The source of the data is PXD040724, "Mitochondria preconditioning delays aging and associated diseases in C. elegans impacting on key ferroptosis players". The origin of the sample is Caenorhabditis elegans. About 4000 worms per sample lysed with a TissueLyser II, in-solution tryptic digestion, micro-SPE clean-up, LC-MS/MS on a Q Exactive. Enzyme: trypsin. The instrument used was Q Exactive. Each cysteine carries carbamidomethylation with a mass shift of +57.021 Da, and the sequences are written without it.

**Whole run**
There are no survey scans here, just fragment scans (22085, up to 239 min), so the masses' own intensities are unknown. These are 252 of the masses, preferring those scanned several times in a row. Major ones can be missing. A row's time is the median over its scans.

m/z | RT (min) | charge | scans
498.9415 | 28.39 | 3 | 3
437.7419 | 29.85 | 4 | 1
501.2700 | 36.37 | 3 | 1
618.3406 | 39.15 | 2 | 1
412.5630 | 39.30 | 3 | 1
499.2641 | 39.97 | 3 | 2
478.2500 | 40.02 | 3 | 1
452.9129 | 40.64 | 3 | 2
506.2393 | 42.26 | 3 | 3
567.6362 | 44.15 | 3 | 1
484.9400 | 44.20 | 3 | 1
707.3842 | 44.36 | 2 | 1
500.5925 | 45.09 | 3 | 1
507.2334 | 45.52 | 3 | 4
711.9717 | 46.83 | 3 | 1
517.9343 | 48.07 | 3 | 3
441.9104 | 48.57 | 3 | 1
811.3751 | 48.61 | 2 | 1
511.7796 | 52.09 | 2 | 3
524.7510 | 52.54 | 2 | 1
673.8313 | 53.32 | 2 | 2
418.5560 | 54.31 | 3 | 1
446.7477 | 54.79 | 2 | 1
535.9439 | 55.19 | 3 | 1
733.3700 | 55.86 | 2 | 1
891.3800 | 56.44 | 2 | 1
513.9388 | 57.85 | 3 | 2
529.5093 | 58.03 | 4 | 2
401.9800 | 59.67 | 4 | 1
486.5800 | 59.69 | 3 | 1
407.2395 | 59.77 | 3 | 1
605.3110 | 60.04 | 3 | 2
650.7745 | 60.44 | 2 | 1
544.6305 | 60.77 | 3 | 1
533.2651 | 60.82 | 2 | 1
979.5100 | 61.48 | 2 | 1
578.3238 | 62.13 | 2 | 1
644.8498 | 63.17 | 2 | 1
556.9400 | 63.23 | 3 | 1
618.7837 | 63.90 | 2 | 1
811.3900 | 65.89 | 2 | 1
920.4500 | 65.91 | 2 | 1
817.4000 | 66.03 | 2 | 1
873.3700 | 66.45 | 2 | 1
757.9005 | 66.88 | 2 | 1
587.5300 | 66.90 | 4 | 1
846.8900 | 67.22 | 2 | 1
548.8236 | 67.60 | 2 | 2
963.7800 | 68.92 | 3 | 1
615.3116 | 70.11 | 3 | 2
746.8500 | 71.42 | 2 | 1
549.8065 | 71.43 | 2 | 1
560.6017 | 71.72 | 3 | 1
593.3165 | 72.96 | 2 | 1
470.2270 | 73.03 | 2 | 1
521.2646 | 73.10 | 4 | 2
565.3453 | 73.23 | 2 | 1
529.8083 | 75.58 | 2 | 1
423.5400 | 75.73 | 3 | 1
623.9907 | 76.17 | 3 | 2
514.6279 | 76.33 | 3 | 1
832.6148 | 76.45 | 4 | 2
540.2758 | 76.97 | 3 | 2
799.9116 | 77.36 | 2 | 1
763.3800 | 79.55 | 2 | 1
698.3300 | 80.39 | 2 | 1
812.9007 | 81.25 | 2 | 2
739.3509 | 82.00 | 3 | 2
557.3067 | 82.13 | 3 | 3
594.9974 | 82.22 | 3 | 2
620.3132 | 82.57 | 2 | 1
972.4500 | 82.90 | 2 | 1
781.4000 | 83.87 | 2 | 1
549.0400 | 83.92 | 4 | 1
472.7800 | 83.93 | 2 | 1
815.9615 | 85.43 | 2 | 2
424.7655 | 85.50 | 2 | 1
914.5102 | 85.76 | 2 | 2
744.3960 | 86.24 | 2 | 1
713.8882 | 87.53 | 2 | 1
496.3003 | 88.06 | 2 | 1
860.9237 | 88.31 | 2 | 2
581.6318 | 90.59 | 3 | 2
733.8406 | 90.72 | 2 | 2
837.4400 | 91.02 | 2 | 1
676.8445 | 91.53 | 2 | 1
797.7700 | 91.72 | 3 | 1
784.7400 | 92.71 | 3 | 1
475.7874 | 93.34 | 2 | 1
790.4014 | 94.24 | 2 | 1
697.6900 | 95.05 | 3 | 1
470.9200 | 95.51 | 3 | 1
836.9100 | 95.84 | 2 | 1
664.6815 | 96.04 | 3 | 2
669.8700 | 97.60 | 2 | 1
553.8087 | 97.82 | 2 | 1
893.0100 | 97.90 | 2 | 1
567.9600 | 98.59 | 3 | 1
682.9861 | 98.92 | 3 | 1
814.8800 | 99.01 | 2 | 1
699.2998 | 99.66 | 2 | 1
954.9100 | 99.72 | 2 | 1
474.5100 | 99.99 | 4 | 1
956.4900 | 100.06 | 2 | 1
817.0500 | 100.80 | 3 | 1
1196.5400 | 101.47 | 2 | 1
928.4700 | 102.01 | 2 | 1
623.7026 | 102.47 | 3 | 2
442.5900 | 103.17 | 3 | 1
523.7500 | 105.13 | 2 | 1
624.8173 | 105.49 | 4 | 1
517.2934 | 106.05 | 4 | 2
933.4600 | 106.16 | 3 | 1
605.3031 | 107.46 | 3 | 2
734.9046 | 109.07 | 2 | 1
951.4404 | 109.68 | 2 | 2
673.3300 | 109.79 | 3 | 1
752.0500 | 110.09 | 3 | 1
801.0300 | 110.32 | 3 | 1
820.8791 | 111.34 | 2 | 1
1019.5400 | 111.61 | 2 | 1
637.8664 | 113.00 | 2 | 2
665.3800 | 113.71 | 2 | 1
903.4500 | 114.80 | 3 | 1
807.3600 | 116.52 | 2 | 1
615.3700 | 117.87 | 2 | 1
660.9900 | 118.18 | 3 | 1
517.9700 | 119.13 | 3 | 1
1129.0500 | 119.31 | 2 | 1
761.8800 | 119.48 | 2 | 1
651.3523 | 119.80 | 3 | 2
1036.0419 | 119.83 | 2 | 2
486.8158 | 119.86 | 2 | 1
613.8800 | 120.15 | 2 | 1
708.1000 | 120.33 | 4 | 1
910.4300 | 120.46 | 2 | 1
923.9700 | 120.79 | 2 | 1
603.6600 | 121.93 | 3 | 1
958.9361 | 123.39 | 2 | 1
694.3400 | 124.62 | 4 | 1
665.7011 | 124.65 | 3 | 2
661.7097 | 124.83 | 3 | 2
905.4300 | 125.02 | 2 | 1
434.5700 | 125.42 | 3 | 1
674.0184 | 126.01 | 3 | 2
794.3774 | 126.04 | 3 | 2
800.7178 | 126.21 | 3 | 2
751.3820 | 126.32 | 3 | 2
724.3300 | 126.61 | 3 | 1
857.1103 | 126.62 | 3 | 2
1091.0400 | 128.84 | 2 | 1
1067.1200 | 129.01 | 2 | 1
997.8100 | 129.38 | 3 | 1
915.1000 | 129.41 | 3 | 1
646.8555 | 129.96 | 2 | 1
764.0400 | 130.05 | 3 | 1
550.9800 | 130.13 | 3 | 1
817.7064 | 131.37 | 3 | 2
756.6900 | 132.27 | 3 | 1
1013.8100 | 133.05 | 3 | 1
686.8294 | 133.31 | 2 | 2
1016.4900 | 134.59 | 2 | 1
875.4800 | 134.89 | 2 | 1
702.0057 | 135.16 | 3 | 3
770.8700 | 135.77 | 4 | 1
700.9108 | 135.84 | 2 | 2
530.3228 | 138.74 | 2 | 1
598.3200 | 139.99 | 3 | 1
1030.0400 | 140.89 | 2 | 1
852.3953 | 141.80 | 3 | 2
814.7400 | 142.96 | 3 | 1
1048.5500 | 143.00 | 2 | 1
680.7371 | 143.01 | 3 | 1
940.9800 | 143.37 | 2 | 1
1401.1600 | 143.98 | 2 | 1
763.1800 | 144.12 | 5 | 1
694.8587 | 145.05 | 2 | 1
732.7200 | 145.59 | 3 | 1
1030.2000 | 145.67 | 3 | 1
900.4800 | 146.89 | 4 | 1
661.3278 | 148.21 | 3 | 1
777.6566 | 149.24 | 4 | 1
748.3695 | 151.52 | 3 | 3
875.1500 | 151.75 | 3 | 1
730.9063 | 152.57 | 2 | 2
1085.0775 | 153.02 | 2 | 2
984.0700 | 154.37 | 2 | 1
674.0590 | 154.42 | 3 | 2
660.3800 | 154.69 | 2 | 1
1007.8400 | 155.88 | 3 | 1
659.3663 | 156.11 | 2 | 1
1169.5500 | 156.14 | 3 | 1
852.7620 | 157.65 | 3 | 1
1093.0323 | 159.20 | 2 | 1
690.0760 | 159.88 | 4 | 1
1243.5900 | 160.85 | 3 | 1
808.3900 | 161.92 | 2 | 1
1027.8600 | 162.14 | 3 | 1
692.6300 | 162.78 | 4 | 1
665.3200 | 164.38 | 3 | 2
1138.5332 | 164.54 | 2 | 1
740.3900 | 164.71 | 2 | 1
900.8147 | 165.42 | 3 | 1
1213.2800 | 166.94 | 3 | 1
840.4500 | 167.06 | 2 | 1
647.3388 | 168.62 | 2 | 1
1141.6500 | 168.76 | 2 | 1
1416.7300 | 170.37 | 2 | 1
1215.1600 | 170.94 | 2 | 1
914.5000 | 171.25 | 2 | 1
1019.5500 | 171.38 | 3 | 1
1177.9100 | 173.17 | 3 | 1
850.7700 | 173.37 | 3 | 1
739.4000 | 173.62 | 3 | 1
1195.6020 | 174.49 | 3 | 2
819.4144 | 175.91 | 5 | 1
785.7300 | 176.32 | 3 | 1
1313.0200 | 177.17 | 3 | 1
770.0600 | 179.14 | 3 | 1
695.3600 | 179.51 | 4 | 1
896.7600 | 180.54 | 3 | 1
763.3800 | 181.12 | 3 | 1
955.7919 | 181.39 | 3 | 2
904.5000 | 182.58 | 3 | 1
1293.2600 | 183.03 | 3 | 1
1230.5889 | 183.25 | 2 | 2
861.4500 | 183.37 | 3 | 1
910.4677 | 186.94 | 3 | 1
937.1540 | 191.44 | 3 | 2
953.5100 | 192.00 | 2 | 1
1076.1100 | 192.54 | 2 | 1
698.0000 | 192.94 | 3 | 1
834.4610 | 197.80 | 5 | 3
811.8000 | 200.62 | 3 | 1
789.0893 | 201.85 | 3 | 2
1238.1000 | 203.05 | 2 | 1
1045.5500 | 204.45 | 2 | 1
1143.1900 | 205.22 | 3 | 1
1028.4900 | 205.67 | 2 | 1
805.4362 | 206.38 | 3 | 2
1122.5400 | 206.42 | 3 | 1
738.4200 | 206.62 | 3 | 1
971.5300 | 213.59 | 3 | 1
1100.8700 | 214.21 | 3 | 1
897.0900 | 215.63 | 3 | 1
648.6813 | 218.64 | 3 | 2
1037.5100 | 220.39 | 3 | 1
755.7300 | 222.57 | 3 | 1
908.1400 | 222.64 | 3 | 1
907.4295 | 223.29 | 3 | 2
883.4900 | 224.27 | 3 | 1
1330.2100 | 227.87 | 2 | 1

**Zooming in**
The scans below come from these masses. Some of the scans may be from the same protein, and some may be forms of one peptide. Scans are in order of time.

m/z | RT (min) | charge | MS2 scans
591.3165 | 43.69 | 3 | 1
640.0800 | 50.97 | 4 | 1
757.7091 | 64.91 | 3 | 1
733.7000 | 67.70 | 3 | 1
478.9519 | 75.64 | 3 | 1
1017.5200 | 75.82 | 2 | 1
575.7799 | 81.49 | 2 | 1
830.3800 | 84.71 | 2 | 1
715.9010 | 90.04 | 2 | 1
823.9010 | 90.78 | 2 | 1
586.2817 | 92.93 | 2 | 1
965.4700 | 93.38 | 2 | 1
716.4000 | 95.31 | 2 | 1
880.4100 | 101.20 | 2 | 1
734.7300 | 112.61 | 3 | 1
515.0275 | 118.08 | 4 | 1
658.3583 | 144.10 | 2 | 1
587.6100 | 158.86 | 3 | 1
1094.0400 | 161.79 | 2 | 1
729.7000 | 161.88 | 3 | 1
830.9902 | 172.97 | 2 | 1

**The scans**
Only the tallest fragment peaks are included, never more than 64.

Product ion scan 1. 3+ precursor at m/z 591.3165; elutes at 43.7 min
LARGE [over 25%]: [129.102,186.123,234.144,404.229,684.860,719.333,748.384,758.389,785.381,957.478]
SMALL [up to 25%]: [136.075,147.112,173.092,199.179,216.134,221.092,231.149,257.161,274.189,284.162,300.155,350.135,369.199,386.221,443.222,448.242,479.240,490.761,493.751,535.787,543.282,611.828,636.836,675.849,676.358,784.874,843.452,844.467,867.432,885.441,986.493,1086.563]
Rank 1: AGKFPSVVTHGESLQSK (prob. 99%)
Protein: Large ribosomal subunit protein uL1 (rpl-10a, Q9N4I4)
Fragment annotation:
y1 147.112
y2 234.144
y7 748.384
y8 885.441
y8 2+ 443.222
y9 986.493
y9 2+ 493.751
y10 2+ 543.282
y13 2+ 684.860
y14 2+ 758.389
b3 257.161
b4 404.229
y1-H2O 129.102
y2-H2O 216.134
y3-NH3 2+ 173.092
y8-H2O 867.432
y13-H2O 2+ 675.849
b4-H2O 386.221
GK internal 186.123
PSV internal 284.162

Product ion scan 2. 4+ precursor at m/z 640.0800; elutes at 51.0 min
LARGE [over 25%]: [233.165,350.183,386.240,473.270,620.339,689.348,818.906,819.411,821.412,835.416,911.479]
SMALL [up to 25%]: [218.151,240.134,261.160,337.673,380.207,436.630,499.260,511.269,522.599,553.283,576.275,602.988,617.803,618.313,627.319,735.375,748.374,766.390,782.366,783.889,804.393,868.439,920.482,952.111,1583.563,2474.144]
Rank 1: FIKGQQGQAEAAHQAAVSNFSPAAK at M+1 (prob. 65%); else FIKGQQGQ[Deamidated]AEAAHQAAVSNFSPAAK (prob. 15%); else FIKGQQ[Deamidated]GQAEAAHQAAVSNFSPAAK (prob. 5%); else FIKGQ[Deamidated]QGQAEAAHQAAVSNFSPAAK (prob. 5%)
Protein: SXP/RAL-2 family protein Ani s 5-like cation-binding domain-containing protein (srlf-1, Q17698)
Fragment annotation, taking the likeliest candidate:
y2 218.151
y4 386.240
y5 473.270
y6 620.339
y8 821.412
y9 920.482
y15 2+ 735.375
y17 2+ 835.416
b2 261.160
b7 2+ 380.207
b15 3+ 522.599
b16 2+ 818.906
b17 2+ 868.439
y8-NH3 804.393
a2 233.165
PAA internal 240.134
b16 2+ isotope 819.411

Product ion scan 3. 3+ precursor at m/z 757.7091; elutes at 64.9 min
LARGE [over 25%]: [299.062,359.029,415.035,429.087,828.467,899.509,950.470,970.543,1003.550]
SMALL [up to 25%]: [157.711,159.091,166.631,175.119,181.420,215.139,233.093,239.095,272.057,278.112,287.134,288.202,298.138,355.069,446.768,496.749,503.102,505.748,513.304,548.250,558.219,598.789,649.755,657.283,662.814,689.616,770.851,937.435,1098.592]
Rank 1: YNPAEVDQQQQAAGQQQVIR (prob. 90%)
Protein: Prion-like-(Q/N-rich)-domain-bearing protein (CELE_Y43F8B.1, B7FAR9)
Fragment annotation:
y1 175.119
y2 288.202
y7 828.467
y8 899.509
y9 970.543
y10 1098.592
b2 278.112
b5-NH3 558.219
b6-NH3 657.283
PAE internal 298.138

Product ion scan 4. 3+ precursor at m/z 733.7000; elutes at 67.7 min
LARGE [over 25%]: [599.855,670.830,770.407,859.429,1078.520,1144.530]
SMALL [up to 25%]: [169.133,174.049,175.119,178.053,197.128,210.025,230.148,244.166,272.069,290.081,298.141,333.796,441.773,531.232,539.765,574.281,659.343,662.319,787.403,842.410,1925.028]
Rank 1: TKTQDWVPVNNEQNELQR (prob. 90%)
Protein: Prion-like-(Q/N-rich)-domain-bearing protein (CELE_Y43F8B.1, B7FAR9)
Fragment annotation:
y1 175.119
y5 659.343
y6 787.403
y9 1144.530
y11 2+ 670.830
b2 230.148
b5 574.281
b7 859.429
y11-NH3 2+ 662.319
VP-CO internal 169.133
VP internal 197.128

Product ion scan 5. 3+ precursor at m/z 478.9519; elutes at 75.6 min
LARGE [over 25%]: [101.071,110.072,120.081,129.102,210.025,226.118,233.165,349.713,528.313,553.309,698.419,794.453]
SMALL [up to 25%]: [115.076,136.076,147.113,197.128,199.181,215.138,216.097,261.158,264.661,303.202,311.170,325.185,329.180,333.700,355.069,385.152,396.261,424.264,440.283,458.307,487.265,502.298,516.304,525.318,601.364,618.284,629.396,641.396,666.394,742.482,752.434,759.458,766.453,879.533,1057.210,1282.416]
Rank 1: RVPAEIQLPQVGK (prob. 99%)
Protein: Prion-like-(Q/N-rich)-domain-bearing protein (CELE_Y43F8B.1, B7FAR9)
Fragment annotation:
y1 147.113
y3 303.202
y5 528.313
y5 2+ 264.661
y6 641.396
b4 424.264
b5 553.309
b6 666.394
b6 2+ 333.700
b7 794.453
y1-H2O 129.102
y7-NH3 752.434
b2-NH3 2+ 120.081
b6-NH3 2+ 325.185
a7 766.453
VP internal 197.128
PQ internal 226.118
immonium Q 101.071

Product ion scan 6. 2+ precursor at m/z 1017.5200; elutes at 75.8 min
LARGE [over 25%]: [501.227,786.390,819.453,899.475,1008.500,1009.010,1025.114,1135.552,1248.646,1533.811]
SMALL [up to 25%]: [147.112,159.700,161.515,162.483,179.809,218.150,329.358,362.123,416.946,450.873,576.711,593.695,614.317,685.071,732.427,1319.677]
Rank 1: KADADLTAISNDSSLSVQAK (prob. 90%)
Protein: SXP/RAL-2 family protein Ani s 5-like cation-binding domain-containing protein (srlf-1, Q17698)
Fragment annotation:
y1 147.112
y2 218.150
y7 732.427
y8 819.453
y11 1135.552
y12 1248.646
y13 1319.677
y15 1533.811
b5 501.227
b6 614.317
b8 786.390
b9 899.475
parent-H2O 2+ 1008.500
parent-NH3 2+ 1009.010

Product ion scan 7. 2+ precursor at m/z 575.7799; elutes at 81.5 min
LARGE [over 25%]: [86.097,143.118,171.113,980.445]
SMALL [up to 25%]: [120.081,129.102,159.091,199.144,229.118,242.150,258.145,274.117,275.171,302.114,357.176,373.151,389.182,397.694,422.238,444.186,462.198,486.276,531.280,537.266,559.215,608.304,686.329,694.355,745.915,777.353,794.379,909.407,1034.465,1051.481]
Rank 1: VAADWADFQK (prob. 99%)
Protein: SXP/RAL-2 family protein Ani s 5-like cation-binding domain-containing protein (srlf-1, Q17698)
Fragment annotation:
y2 275.171
y3 422.238
y4 537.266
y5 608.304
y6 794.379
y6 2+ 397.694
y7 909.407
y8 980.445
y9 1051.481
b2 171.113
b3 242.150
b4 357.176
y1-H2O 129.102
y2-NH3 258.145
y6-NH3 777.353
y6-NH3 2+ 389.182
y9-NH3 1034.465
a2 143.118
DW-CO internal 274.117
DW internal 302.114
ADW internal 373.151
AADW internal 444.186
ADFQ internal 462.198
immonium F 120.081
immonium W 159.091

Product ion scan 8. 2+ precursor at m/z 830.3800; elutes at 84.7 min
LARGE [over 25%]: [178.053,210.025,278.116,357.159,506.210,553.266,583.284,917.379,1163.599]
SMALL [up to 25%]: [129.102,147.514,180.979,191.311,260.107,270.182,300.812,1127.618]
Rank 1: TTGGAAAAAAPGGAEPMQM (prob. 60%)
Protein: Proteasome subunit alpha type-1 (pas-6, O44156), if the peptide is right
Fragment annotation:
y2 278.116
y4 506.210
y9 917.379
y2-H2O 260.107
b8-H2O 583.284
PMQ internal 357.159

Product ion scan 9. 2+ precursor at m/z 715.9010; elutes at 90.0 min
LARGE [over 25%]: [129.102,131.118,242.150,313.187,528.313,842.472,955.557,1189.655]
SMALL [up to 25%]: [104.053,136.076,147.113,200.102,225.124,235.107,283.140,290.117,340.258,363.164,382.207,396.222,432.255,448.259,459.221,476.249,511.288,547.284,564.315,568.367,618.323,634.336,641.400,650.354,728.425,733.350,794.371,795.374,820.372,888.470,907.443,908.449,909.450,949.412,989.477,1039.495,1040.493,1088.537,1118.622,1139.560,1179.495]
Rank 1: IQAYLNSLPANVK (prob. 99%)
Protein: SXP/RAL-2 family protein Ani s 5-like cation-binding domain-containing protein (srlf-1, Q17698)
Fragment annotation:
y1 147.113
y5 528.313
y6 641.400
y7 728.425
y8 842.472
y9 955.557
y10 1118.622
y11 1189.655
b2 242.150
b3 313.187
b4 476.249
y1-H2O 129.102
y5-NH3 511.288
y12-H2O 2+ 650.354
b2-NH3 225.124
b4-NH3 459.221
QA internal 200.102
AY internal 235.107
PAN internal 283.140
QAY internal 363.164
PANV internal 382.207
LPAN internal 396.222
immonium Y 136.076

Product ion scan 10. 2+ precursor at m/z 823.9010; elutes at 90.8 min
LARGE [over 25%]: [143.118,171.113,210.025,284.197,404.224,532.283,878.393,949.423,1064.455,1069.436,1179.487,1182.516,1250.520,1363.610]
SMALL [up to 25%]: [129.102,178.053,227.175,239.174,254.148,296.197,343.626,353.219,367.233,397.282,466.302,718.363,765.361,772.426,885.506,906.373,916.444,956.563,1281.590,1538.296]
Rank 1: AVILADDACWQTQR (prob. 99%)
Protein: Prion-like-(Q/N-rich)-domain-bearing protein (CELE_Y43F8B.1, B7FAR9)
Fragment annotation:
y3 404.224
y4 532.283
y5 718.363
y6 878.393
y7 949.423
y8 1064.455
y9 1179.487
y10 1250.520
y11 1363.610
b2 171.113
b3 284.197
b4 397.282
a2 143.118
IL internal 227.175

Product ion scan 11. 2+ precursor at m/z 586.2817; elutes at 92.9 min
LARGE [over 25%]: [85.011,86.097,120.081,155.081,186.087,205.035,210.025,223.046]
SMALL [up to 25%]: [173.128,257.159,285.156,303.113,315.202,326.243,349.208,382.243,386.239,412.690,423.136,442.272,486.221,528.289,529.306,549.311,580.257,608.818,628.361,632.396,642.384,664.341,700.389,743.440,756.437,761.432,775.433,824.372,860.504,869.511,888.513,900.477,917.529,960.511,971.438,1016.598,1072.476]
Rank 1: VTFCDFQVR (prob. 99%)
Protein: Innexin-17 (inx-17, O61788) (or a close relative)
Fragment annotation:
y4 549.311
y5 664.341
y6 824.372
y6 2+ 412.690
y7 971.438
y7 2+ 486.221
y8 1072.476
y2-NH3 257.159
a2 173.128
immonium F 120.081

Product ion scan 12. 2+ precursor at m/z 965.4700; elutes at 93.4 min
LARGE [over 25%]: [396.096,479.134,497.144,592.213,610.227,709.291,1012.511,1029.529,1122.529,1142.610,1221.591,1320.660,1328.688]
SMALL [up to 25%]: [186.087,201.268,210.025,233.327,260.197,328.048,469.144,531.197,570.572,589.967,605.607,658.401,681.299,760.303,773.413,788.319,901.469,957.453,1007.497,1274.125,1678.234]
Rank 1: ANEDTAWIQQDQNGVLK (prob. 99%)
Protein: Prion-like-(Q/N-rich)-domain-bearing protein (CELE_Y43F8B.1, B7FAR9)
Fragment annotation:
y2 260.197
y7 773.413
y8 901.469
y9 1029.529
y10 1142.610
y11 1328.688
b2 186.087
b5 531.197
b7 788.319
y9-NH3 1012.511

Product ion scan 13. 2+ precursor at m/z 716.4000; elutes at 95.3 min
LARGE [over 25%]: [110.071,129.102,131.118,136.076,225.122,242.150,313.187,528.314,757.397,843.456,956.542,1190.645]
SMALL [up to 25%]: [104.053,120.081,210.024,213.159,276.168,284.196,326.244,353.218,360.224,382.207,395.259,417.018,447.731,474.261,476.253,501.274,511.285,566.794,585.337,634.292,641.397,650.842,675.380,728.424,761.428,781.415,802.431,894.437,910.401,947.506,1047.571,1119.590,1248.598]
Relative to scan 9, this peptide measures about 1.00 Da heavier. Shared peaks include that scan's b2, b3, b4, y5, y6 and y7. Moved by the same mass: scan 9's y8 to 843.456, y9 to 956.542, y11 to 1190.645.
Rank 1: IQAYLN[Deamidated]SLPANVK (prob. 99%)
Protein: SXP/RAL-2 family protein Ani s 5-like cation-binding domain-containing protein (srlf-1, Q17698)
Fragment annotation:
y3 360.224
y5 528.314
y6 641.397
y7 728.424
y8 843.456
y9 956.542
y11 1190.645
b2 242.150
b3 313.187
b4 476.253
y1-H2O 129.102
y5-NH3 511.285
y12-H2O 2+ 650.842
b2-NH3 225.122
PANV internal 382.207
immonium Y 136.076

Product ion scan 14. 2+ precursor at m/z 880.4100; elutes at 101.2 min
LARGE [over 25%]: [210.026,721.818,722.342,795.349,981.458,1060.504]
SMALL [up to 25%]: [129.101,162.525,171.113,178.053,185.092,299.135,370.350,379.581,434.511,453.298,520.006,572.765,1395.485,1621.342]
Rank 1: GIFPSNYVCPYNSNK (prob. 90%)
Protein: Sex muscle abnormal protein 5 (sem-5, P29355)
Fragment annotation:
y6 722.342
y8 981.458
y9 2+ 572.765
y12 2+ 721.818
y13 2+ 795.349
b2 171.113
y1-H2O 129.101
PS internal 185.092
PSN internal 299.135

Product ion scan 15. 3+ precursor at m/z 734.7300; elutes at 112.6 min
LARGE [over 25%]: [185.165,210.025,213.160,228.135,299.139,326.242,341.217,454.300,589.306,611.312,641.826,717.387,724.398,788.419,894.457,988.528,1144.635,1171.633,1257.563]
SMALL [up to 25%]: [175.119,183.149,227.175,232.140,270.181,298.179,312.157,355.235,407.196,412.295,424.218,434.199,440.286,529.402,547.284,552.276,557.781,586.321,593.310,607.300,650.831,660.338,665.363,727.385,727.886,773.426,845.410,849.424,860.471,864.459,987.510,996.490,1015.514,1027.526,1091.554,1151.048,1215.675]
Rank 1: KVYEIDTHAGVSIAGLLSDGR at M+1 (prob. 99%)
Protein: Proteasome subunit alpha type-1 (pas-6, O44156)
Fragment annotation:
y1 175.119
y2 232.140
y4 434.199
y5 547.284
y7 717.387
y8 788.419
y10 988.528
y12 1144.635
y13 1215.675
y15 2+ 727.385
y19 2+ 987.510
b7 849.424
b10 2+ 557.781
b12 2+ 650.831
b12-H2O 2+ 641.826
AGV internal 228.135
IAGL internal 355.235
y15 2+ isotope 727.886

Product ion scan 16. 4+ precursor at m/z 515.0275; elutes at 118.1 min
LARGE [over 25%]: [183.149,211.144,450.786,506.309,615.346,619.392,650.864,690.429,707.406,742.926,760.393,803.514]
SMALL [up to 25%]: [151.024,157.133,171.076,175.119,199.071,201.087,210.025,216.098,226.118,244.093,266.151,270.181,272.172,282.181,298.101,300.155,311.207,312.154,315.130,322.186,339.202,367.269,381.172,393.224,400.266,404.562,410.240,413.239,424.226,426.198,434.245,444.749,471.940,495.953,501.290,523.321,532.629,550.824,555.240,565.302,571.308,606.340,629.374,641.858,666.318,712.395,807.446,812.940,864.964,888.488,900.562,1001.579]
Rank 1: ESLNEAIAEVLKGSSEKPR (prob. 99%)
Protein: Large ribosomal subunit protein uL1 (rpl-10a, Q9N4I4)
Fragment annotation:
y1 175.119
y2 272.172
y3 400.266
y7 760.393
y8 888.488
y8 2+ 444.749
y9 1001.579
y9 2+ 501.290
y10 2+ 550.824
y11 2+ 615.346
y12 2+ 650.864
y12 3+ 434.245
y13 2+ 707.406
y13 3+ 471.940
y14 2+ 742.926
y15 2+ 807.446
y11-H2O 2+ 606.340
y12-H2O 2+ 641.858
b2-H2O 199.071
b3-H2O 312.154
b4-H2O 426.198
b5-H2O 555.240
EA internal 201.087
NE-CO internal 216.098
NE internal 244.093
AEV internal 300.155
NEA internal 315.130
IAEV internal 413.239
Probable second peptide in the scan: GAPLAIIAFR, 2+, precursor 514.82. Ions: b3 226.118, y2 322.186, b4 339.202, y3 393.224, b5 410.240, y4 506.309, b6 523.321, y5 619.392, y6 690.429, y7 803.514, y8 900.562

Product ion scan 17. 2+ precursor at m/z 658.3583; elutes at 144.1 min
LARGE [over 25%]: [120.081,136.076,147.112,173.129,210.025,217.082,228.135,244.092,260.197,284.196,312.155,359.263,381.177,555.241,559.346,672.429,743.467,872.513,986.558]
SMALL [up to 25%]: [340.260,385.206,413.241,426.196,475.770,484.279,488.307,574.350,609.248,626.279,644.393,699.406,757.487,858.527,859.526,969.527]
Rank 1: ESLNEAIAEVLK (prob. 99%)
Protein: Large ribosomal subunit protein uL1 (rpl-10a, Q9N4I4)
Fragment annotation:
y1 147.112
y2 260.197
y3 359.263
y4 488.307
y5 559.346
y6 672.429
y7 743.467
y8 872.513
y9 986.558
b2 217.082
y9-NH3 969.527
b3-H2O 312.155
b4-H2O 426.196
b5-H2O 555.241
b6-H2O 626.279
LN internal 228.135
NE internal 244.092
EAIA internal 385.206
IAEV internal 413.241

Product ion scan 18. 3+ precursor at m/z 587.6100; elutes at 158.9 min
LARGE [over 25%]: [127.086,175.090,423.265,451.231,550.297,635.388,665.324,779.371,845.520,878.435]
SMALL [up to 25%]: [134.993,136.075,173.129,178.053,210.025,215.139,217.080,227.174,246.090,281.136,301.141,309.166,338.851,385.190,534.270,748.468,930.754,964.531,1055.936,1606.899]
Rank 1: AMSIMNSFVNDVFER at M+1 (prob. 90%)
Fragment annotation:
y3 451.231
y4 550.297
y5 665.324
y6 779.371
y7 878.435
b4-H2O 385.190
a2 175.090
MN internal 246.090

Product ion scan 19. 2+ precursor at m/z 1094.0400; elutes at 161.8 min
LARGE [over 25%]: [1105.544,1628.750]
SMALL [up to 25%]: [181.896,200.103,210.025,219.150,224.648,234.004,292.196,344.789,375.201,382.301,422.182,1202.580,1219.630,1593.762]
Rank 1: FVQALFDFNPQESGELAFK (prob. 60%)
Protein: Sex muscle abnormal protein 5 (sem-5, P29355), if the peptide is right
Fragment annotation:
y10 1105.544
y14 1628.750
b3 375.201
y11-NH3 1202.580
a2 219.150
QA internal 200.103

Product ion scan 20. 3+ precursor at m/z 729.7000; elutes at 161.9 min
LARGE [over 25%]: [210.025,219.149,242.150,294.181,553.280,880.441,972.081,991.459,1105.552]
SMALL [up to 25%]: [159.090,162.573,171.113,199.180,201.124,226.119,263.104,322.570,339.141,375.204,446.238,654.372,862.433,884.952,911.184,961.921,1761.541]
Rank 1: FVQALFDFNPQESGELAFK (prob. 90%)
Protein: Sex muscle abnormal protein 5 (sem-5, P29355)
Fragment annotation:
y2 294.181
y8 880.441
y10 1105.552
y10 2+ 553.280
b3 375.204
b4 446.238
y8-H2O 862.433
a2 219.149
PQ internal 226.119
FD internal 263.104

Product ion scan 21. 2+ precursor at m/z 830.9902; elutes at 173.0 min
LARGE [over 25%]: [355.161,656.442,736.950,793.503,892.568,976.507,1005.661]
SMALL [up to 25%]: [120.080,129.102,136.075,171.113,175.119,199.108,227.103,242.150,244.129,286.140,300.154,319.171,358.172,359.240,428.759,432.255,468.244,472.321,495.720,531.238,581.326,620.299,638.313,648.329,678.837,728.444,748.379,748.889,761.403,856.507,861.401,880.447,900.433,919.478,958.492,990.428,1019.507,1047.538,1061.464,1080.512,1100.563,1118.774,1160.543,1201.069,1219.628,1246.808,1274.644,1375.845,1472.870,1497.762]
Rank 1: STPEQLIVHALLALR (prob. 99%)
Protein: Proteasome subunit alpha type-1 (pas-6, O44156)
Fragment annotation:
y1 175.119
y3 359.240
y4 472.321
y6 656.442
y7 793.503
y8 892.568
y9 1005.661
y11 1246.808
y12 1375.845
y13 1472.870
y13 2+ 736.950
b3 286.140
y13-NH3 2+ 728.444
b6-H2O 638.313
TP-CO internal 171.113
TP internal 199.108
PE internal 227.103
QL internal 242.150
PEQ internal 355.161
PEQL internal 468.244
PEQLI internal 581.326

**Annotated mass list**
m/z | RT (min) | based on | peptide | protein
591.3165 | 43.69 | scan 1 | AGKFPSVVTHGESLQSK | rpl-10a
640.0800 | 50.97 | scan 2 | FIKGQQGQAEAAHQAAVSNFSPAAK at M+1 (uncertain) | srlf-1
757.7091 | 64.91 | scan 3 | YNPAEVDQQQQAAGQQQVIR | Prion-like-(Q/N-rich)-domain-bearing protein (B7FAR9)
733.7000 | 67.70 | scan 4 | TKTQDWVPVNNEQNELQR | Prion-like-(Q/N-rich)-domain-bearing protein (B7FAR9)
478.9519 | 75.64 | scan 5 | RVPAEIQLPQVGK | Prion-like-(Q/N-rich)-domain-bearing protein (B7FAR9)
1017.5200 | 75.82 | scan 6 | KADADLTAISNDSSLSVQAK | srlf-1
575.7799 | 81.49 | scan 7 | VAADWADFQK | srlf-1
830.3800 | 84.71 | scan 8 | TTGGAAAAAAPGGAEPMQM (uncertain) | pas-6, if the peptide is right
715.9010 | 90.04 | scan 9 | IQAYLNSLPANVK | srlf-1
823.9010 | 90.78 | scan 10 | AVILADDACWQTQR | Prion-like-(Q/N-rich)-domain-bearing protein (B7FAR9)
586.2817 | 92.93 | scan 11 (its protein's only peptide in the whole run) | VTFCDFQVR | inx-17 (or a close relative) (rests on one peptide)
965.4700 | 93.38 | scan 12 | ANEDTAWIQQDQNGVLK | Prion-like-(Q/N-rich)-domain-bearing protein (B7FAR9)
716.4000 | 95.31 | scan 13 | IQAYLN[Deamidated]SLPANVK | srlf-1
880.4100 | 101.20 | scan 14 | GIFPSNYVCPYNSNK | sem-5
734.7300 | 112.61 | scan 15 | KVYEIDTHAGVSIAGLLSDGR at M+1 | pas-6
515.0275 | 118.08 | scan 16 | ESLNEAIAEVLKGSSEKPR | rpl-10a
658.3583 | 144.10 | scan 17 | ESLNEAIAEVLK | rpl-10a
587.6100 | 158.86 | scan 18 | AMSIMNSFVNDVFER at M+1 | -
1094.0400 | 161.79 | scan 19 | FVQALFDFNPQESGELAFK (uncertain) | sem-5, if the peptide is right
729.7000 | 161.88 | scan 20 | FVQALFDFNPQESGELAFK | sem-5
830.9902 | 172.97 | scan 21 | STPEQLIVHALLALR | pas-6

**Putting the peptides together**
- Scans 1, 16 and 17: 3 peptides of Large ribosomal subunit protein uL1 (rpl-10a, Q9N4I4). These scans cover residues 7-25 and 130-146 of its 216 residues.
- Scans 2, 6, 7, 9 and 13: 4 peptides of SXP/RAL-2 family protein Ani s 5-like cation-binding domain-containing protein (srlf-1, Q17698). These scans cover residues 72-126 and 130-142 of its 151 residues.
- Scans 3, 4, 5, 10 and 12: 5 peptides of Prion-like-(Q/N-rich)-domain-bearing protein (CELE_Y43F8B.1, B7FAR9). These scans cover residues 467-493, 537-554, 585-601 and 686-705 of its 711 residues.
- Scans 14 and 20: 2 peptides of Sex muscle abnormal protein 5 (sem-5, P29355). These scans cover residues 158-176 and 201-215 of its 228 residues. Scan 19 may belong here too.
- Scans 15 and 21: 2 peptides of Proteasome subunit alpha type-1 (pas-6, O44156). These scans cover residues 62-82 and 182-196 of its 260 residues. Scan 8 may belong here too.